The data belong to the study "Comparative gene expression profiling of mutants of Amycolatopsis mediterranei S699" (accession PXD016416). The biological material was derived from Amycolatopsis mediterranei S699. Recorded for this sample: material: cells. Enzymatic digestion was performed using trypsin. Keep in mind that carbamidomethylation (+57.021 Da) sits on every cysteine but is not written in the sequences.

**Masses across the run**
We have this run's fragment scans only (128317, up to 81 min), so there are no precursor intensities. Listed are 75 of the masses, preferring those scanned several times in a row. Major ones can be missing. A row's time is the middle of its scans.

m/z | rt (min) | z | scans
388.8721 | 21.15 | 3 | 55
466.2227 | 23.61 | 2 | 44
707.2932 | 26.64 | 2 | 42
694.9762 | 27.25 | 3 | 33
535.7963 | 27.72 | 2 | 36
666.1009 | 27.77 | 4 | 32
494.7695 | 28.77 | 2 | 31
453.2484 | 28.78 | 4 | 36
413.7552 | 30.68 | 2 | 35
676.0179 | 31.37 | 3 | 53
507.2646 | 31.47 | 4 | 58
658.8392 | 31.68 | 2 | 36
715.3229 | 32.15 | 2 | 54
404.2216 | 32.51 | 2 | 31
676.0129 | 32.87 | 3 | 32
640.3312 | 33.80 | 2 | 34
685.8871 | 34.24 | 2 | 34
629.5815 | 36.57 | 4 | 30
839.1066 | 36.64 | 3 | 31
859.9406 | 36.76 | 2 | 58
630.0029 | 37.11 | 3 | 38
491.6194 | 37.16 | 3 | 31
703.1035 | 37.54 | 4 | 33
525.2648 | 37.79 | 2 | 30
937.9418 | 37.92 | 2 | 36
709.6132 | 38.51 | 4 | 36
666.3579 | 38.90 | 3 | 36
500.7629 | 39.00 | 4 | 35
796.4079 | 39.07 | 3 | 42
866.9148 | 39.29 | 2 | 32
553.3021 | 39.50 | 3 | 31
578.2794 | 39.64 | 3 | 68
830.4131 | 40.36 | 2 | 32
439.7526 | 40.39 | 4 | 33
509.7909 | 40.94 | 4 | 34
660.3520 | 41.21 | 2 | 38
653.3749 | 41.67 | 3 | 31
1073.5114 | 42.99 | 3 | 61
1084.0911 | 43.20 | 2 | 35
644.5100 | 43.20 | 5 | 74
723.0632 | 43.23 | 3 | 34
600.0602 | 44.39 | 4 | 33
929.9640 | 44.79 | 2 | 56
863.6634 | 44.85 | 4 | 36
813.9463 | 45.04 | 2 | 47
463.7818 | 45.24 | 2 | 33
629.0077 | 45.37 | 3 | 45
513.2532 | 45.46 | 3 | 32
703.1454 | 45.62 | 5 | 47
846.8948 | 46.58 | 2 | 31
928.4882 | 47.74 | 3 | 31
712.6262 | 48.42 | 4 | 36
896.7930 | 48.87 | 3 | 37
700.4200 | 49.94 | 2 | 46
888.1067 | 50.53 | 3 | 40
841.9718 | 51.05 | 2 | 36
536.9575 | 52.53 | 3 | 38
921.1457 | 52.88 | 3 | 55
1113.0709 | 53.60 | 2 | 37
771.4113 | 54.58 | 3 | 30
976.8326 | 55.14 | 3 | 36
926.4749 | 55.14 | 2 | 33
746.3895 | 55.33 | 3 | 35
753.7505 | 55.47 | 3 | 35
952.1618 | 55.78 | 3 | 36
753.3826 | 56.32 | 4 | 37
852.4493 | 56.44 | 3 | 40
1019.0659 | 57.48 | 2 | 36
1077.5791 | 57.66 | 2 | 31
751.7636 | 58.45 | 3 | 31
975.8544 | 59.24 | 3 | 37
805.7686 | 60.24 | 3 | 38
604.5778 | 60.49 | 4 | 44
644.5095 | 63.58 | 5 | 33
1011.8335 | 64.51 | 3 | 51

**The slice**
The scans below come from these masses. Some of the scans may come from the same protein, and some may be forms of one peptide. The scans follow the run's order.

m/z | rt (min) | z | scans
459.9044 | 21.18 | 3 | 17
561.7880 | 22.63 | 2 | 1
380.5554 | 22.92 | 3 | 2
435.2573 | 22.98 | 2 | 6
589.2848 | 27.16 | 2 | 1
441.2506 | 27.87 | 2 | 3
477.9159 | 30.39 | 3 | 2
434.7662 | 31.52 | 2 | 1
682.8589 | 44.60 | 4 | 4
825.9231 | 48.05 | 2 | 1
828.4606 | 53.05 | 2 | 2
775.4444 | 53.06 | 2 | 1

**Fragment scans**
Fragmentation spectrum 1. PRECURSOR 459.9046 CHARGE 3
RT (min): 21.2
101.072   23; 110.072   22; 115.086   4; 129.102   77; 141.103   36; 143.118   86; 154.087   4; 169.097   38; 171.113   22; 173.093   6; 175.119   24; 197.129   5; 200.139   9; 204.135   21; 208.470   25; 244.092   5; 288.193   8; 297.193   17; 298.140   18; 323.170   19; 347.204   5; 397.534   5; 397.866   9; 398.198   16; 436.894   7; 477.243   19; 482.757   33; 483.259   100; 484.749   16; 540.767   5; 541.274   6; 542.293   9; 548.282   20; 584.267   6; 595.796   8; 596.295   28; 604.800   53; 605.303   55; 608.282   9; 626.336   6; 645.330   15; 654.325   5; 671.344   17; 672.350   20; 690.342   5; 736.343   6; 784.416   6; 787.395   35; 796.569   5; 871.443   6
Best hit: none found

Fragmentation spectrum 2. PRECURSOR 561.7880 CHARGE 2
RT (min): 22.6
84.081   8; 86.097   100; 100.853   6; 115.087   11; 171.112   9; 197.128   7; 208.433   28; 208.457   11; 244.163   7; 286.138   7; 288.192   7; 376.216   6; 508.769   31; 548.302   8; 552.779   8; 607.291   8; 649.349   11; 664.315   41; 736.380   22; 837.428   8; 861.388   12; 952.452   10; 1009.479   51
Best hit: IGDTSTATAASK (very strong)
Protein: Diaminopimelate decarboxylase (RAM_26620, A0A9R0P028)
Peaks accounted for:
mz,ion
84.08,imm(K-NH3)
86.10,imm(L/I)
171.11,b2
286.14,b3
376.22,y4
548.30,y6
552.78,precursor-H2O^2
649.35,y7
736.38,y8
837.43,y9
952.45,y10
1009.48,y11

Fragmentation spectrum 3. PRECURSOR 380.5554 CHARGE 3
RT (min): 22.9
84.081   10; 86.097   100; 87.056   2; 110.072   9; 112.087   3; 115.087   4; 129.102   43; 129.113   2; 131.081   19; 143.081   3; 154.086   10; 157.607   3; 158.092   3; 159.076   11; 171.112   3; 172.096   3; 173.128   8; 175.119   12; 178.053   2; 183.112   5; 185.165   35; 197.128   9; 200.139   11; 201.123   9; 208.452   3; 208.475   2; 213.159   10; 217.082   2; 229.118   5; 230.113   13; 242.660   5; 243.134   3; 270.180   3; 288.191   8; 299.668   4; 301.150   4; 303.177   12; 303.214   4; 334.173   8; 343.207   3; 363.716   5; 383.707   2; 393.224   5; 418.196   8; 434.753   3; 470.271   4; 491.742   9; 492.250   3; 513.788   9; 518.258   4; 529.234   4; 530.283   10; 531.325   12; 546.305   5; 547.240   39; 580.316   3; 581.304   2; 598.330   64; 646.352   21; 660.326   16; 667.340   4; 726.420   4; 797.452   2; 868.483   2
Best hit: ISAAAKPGTPAR (very strong)
Protein: Alanine racemase (RAM_03780, A0A9R0NRF4)
Peaks accounted for:
mz,ion
84.08,imm(K-NH3)
86.10,imm(L/I)
112.09,imm(R-NH3)
129.11,imm(R)
158.09,y1-NH3
173.13,a2
175.12,y1
183.11,b2-H2O
201.12,b2
230.11,int(SAA)
299.67,y6^2
301.15,int(SAAA)
343.21,y3
363.72,y7^2
434.75,y9^2
470.27,y10^2
513.79,y11^2
580.32,y6-H2O
581.30,y6-NH3
598.33,y6
726.42,y7
797.45,b9

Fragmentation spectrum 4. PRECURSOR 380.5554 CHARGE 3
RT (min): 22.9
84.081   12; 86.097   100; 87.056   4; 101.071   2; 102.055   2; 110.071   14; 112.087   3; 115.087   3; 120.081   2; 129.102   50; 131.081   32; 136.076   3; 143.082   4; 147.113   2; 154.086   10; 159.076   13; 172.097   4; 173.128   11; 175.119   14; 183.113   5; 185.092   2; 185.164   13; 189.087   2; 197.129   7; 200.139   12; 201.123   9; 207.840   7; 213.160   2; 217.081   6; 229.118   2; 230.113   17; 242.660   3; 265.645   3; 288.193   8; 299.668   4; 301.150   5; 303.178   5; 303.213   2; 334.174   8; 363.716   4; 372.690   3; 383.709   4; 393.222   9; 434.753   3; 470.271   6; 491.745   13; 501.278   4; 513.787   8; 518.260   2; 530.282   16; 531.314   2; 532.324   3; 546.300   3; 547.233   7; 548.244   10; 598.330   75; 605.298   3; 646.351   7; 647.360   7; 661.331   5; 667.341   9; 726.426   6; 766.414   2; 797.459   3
Same precursor as scan 3 and at about the same time. The peaks in common include that scan's y1, y6, y6^2, y7, y7^2, y9^2, y10^2 and y11^2.
Best hit: ISAAAKPGTPAR (very strong)
Protein: Alanine racemase (RAM_03780, A0A9R0NRF4)
Peaks accounted for:
mz,ion
84.08,imm(K-NH3)
86.10,imm(L/I)
112.09,imm(R-NH3)
115.09,int(AA-CO)
143.08,int(AA)
173.13,a2
175.12,y1
183.11,b2-H2O
200.14,int(AK)
201.12,b2
230.11,int(SAA)
299.67,y6^2
301.15,int(SAAA)
363.72,y7^2
434.75,y9^2
470.27,y10^2
501.28,y5
513.79,y11^2
598.33,y6
726.43,y7
797.46,b9
Another precursor seems to contribute: SASEVHHAFR [z=3] - b2 159.08, y3 393.22, y4 530.28, y5 667.34, y6 766.41

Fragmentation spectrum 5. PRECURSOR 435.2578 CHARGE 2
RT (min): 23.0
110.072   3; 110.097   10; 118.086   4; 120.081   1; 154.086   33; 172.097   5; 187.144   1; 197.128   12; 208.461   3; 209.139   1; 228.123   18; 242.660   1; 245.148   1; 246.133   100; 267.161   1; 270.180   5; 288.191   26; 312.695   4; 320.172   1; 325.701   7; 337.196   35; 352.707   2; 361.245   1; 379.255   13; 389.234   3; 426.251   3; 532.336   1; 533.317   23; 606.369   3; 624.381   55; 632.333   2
Best hit: unknown

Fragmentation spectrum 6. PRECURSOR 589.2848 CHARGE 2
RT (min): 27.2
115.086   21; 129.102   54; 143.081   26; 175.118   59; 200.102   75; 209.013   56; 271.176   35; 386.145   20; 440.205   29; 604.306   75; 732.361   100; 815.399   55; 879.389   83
Best hit: AAGVM(+15.99)QSNVER (very strong)
Protein: DNA topoisomerase (ATP-hydrolyzing) (RAM_06585, A0A9R0U6P4)
Peaks accounted for:
mz,ion
115.09,a2
143.08,b2
175.12,y1
200.10,b3
440.21,y7^2
604.31,y5
732.36,y6
815.40,y7-CH4SO
879.39,y7

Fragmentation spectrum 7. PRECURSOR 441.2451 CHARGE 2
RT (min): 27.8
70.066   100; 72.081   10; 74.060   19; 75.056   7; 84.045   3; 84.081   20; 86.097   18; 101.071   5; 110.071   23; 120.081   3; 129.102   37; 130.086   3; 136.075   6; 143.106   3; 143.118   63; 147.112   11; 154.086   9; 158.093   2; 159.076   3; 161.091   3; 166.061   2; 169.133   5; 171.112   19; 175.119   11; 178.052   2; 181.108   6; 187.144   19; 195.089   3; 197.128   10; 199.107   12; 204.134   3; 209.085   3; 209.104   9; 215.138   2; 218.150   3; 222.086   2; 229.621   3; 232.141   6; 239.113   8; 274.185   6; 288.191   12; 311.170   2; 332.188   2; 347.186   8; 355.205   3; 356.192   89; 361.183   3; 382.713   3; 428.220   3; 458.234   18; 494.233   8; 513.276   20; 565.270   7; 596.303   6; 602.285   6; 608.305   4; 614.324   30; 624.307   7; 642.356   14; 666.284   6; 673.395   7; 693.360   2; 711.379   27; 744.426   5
Best hit: GIPTGTHAK (very strong)
Protein: DNA topoisomerase (ATP-hydrolyzing) (RAM_06585, A0A9R0U6P4)
Peaks accounted for:
mz,ion
70.07,imm(P)
74.06,imm(T)
84.08,imm(K-NH3)
86.10,imm(L/I)
110.07,imm(H)
129.10,y1-H2O
130.09,y1-NH3
143.12,a2
147.11,y1
159.08,int(TG)
171.11,b2
181.11,int(HA-CO)
199.11,int(PT)
209.10,int(HA)
218.15,y2
239.11,int(TH)
347.19,y7-H2O^2
355.21,y3
356.19,y7^2
494.23,int(PTGTH)
513.28,y5
565.27,int(PTGTHA)
614.32,y6
693.36,y7-H2O
711.38,y7

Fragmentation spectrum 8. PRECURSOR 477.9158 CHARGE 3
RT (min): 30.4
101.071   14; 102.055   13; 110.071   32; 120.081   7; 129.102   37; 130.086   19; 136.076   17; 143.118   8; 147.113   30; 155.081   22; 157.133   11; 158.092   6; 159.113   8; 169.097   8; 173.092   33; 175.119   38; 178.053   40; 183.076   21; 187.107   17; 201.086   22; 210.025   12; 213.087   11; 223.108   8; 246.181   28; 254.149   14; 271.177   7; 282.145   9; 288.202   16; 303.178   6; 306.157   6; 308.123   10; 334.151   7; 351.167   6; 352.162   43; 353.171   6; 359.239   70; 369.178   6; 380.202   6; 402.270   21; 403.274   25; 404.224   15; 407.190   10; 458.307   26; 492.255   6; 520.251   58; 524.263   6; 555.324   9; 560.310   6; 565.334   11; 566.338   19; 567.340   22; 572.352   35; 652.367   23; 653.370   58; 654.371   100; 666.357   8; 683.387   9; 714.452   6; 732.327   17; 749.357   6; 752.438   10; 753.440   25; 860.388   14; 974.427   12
Best hit: DVHPAPDQNVALR (very strong)
Protein: ATP/GTP-binding protein (RAM_13615, A0A9R0NV72)
Peaks accounted for:
mz,ion
101.07,imm(Q)
110.07,imm(H)
158.09,y1-NH3
175.12,y1
187.11,a2
271.18,y2-NH3
288.20,y2
306.16,int(HPA)
334.15,b3-H2O
352.16,b3
359.24,y3
458.31,y4
492.26,a5
520.25,b5
555.32,y5-NH3
572.35,y5
683.39,y6-NH3
732.33,b7
860.39,b8
974.43,b9

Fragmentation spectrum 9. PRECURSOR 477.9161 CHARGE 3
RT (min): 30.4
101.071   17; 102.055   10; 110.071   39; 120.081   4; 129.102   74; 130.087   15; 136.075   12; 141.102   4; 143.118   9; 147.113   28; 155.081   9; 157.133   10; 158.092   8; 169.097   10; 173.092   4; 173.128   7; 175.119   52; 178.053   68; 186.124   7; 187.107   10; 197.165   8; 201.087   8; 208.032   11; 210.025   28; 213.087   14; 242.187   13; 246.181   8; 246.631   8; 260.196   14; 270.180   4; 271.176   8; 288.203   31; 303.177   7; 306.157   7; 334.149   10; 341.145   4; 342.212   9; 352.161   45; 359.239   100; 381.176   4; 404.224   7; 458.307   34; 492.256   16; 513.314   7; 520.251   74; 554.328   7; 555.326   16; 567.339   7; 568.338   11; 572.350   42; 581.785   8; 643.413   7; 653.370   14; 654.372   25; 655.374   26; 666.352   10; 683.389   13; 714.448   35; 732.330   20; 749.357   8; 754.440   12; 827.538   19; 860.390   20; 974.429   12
Same precursor as scan 8 and at about the same time. Shared peaks include that scan's b7, b8, b9, y1, y2, y3, y4 and y5.
Best hit: DVHPAPDQNVALR (very strong)
Protein: ATP/GTP-binding protein (RAM_13615, A0A9R0NV72)
Peaks accounted for:
mz,ion
101.07,imm(Q)
110.07,imm(H)
141.10,int(PA-CO)
158.09,y1-NH3
169.10,int(PA)
175.12,y1
187.11,a2
213.09,int(PD)
271.18,y2-NH3
288.20,y2
306.16,int(HPA)
334.15,b3-H2O
341.15,int(PDQ)
342.21,y3-NH3
352.16,b3
359.24,y3
381.18,int(PAPD)
458.31,y4
492.26,a5
520.25,b5
555.33,y5-NH3
572.35,y5
683.39,y6-NH3
732.33,b7
860.39,b8
974.43,b9

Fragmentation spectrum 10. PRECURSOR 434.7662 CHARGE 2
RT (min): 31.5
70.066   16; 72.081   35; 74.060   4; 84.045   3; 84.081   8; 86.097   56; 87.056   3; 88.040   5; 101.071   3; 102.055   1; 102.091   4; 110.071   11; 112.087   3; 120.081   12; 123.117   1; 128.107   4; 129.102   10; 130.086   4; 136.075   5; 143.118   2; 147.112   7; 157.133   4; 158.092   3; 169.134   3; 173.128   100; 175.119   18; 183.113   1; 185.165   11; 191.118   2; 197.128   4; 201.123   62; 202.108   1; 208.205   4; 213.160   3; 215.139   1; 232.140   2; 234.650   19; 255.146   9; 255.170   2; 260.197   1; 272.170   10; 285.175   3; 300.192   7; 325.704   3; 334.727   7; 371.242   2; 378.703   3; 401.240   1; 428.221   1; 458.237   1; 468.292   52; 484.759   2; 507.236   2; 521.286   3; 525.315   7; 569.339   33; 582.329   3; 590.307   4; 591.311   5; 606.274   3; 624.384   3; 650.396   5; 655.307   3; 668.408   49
Best hit: SIVTPVPR (very strong)
Protein: DNA topoisomerase (ATP-hydrolyzing) (RAM_06585, A0A9R0U6P4)
Peaks accounted for:
mz,ion
70.07,imm(P)
72.08,imm(V)
74.06,imm(T)
86.10,imm(L/I)
112.09,imm(R-NH3)
158.09,y1-NH3
169.13,int(PV-CO)
173.13,a2
175.12,y1
183.11,b2-H2O
185.17,int(IV-CO)
197.13,int(PV)
201.12,b2
213.16,int(IV)
234.65,y4^2
255.15,y2-NH3
272.17,y2
285.18,y5^2
300.19,b3
325.70,y6-H2O^2
371.24,y3
401.24,b4
468.29,y4
569.34,y5
650.40,y6-H2O
668.41,y6

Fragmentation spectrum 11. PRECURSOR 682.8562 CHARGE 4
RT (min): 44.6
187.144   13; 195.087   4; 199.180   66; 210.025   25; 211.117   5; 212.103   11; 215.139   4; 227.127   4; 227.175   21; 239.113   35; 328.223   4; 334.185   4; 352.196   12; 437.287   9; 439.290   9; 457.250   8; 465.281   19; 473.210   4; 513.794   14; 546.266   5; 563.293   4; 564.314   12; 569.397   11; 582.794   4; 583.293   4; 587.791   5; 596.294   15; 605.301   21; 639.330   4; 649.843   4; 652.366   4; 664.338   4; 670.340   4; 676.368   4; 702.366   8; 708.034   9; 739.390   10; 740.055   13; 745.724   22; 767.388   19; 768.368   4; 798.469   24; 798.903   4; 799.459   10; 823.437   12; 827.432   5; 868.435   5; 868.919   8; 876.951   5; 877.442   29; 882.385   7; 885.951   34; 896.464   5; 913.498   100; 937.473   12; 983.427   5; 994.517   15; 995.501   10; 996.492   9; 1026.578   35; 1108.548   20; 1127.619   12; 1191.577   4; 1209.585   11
Best hit: no reliable match

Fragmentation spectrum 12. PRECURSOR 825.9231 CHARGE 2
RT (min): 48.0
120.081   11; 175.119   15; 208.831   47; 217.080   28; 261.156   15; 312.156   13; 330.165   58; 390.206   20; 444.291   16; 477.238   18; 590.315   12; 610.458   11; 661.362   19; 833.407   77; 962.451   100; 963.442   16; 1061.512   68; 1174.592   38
Best hit: SELFLVEGDSALGSAR (very strong)
Protein: DNA topoisomerase (ATP-hydrolyzing) (RAM_06585, A0A9R0U6P4)
Peaks accounted for:
mz,ion
120.08,imm(F)
175.12,y1
217.08,b2
261.16,int(LF)
312.16,b3-H2O
330.17,b3
390.21,y4
477.24,b4
590.32,b5
661.36,y7
833.41,y9
962.45,y10
1061.51,y11
1174.59,y12

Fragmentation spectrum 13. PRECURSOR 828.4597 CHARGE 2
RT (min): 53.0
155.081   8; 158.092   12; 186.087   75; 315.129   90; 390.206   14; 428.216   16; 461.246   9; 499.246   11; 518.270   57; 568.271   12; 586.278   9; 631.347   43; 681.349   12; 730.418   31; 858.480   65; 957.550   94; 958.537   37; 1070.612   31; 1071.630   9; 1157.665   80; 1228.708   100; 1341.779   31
Best hit: NAEIASIVQVLGAGTGR (very strong)
Protein: DNA topoisomerase (ATP-hydrolyzing) (RAM_06585, A0A9R0U6P4)
Peaks accounted for:
mz,ion
158.09,a2
186.09,b2
315.13,b3
390.21,y4
428.22,b4
461.25,y5
499.25,b5
518.27,y6
568.27,b6-H2O
586.28,b6
631.35,y7
681.35,b7-H2O
730.42,y8
858.48,y9
957.55,y10
1070.61,y11
1157.67,y12
1228.71,y13
1341.78,y14

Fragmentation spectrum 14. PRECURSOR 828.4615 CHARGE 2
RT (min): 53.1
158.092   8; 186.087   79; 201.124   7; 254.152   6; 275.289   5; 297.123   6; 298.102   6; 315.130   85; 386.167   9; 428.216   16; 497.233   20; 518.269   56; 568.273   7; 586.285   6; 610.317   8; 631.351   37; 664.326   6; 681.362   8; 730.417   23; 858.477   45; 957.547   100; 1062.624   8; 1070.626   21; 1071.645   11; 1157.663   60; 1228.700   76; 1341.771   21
The same precursor as scan 13 and at about the same time. The peaks in common include scan 13's y7, y8, y9, y10, y11, y12, y13 and y14.
Best hit: NAEIASIVQVLGAGTGR (very strong)
Protein: DNA topoisomerase (ATP-hydrolyzing) (RAM_06585, A0A9R0U6P4)
Peaks accounted for:
mz,ion
158.09,a2
186.09,b2
201.12,int(SI)
297.12,b3-H2O
298.10,b3-NH3
315.13,b3
428.22,b4
518.27,y6
568.27,b6-H2O
586.29,b6
631.35,y7
681.36,b7-H2O
730.42,y8
858.48,y9
957.55,y10
1070.63,y11
1157.66,y12
1228.70,y13
1341.77,y14

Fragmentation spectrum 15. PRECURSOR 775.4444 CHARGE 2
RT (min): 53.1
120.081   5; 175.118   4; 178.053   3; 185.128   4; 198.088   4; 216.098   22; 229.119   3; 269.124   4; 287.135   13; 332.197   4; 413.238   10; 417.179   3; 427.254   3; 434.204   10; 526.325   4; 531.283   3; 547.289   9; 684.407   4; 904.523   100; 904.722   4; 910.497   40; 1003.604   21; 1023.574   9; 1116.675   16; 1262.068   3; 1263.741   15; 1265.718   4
Best hit: NTAFLVPGVTYVLR (strong)
Protein: DNA topoisomerase (ATP-hydrolyzing) (RAM_06585, A0A9R0U6P4)
Peaks accounted for:
mz,ion
120.08,imm(F)
175.12,y1
198.09,b2-H2O
216.10,b2
269.12,b3-H2O
287.14,b3
332.20,int(AFL)
417.18,b4-NH3
434.20,b4
547.29,b5
904.52,y8
1003.60,y9
1116.68,y10
1263.74,y11

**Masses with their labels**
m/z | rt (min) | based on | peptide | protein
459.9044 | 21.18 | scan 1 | not assigned | -
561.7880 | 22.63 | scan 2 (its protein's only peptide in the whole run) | IGDTSTATAASK | Diaminopimelate decarboxylase (A0A9R0P028) (rests on one peptide)
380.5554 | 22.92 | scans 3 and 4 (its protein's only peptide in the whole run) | ISAAAKPGTPAR | Alanine racemase (A0A9R0NRF4) (rests on one peptide)
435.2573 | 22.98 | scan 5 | not assigned | -
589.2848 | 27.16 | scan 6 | AAGVM(+15.99)QSNVER | DNA topoisomerase (ATP-hydrolyzing) (A0A9R0U6P4)
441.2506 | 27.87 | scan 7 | GIPTGTHAK | DNA topoisomerase (ATP-hydrolyzing) (A0A9R0U6P4)
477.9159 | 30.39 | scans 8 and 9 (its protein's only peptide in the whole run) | DVHPAPDQNVALR | ATP/GTP-binding protein (A0A9R0NV72) (rests on one peptide)
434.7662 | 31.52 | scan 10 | SIVTPVPR | DNA topoisomerase (ATP-hydrolyzing) (A0A9R0U6P4)
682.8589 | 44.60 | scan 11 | not assigned | -
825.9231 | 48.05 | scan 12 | SELFLVEGDSALGSAR | DNA topoisomerase (ATP-hydrolyzing) (A0A9R0U6P4)
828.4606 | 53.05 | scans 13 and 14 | NAEIASIVQVLGAGTGR | DNA topoisomerase (ATP-hydrolyzing) (A0A9R0U6P4)
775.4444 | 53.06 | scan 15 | NTAFLVPGVTYVLR | DNA topoisomerase (ATP-hydrolyzing) (A0A9R0U6P4)

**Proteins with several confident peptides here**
- Scans 6, 7, 10, 12, 13, 14 and 15: 6 peptides of DNA topoisomerase (ATP-hydrolyzing) (RAM_06585, A0A9R0U6P4). These scans cover residues 78-86, 211-224, 276-286, 459-474, 505-521 and 608-615 of its 683 residues.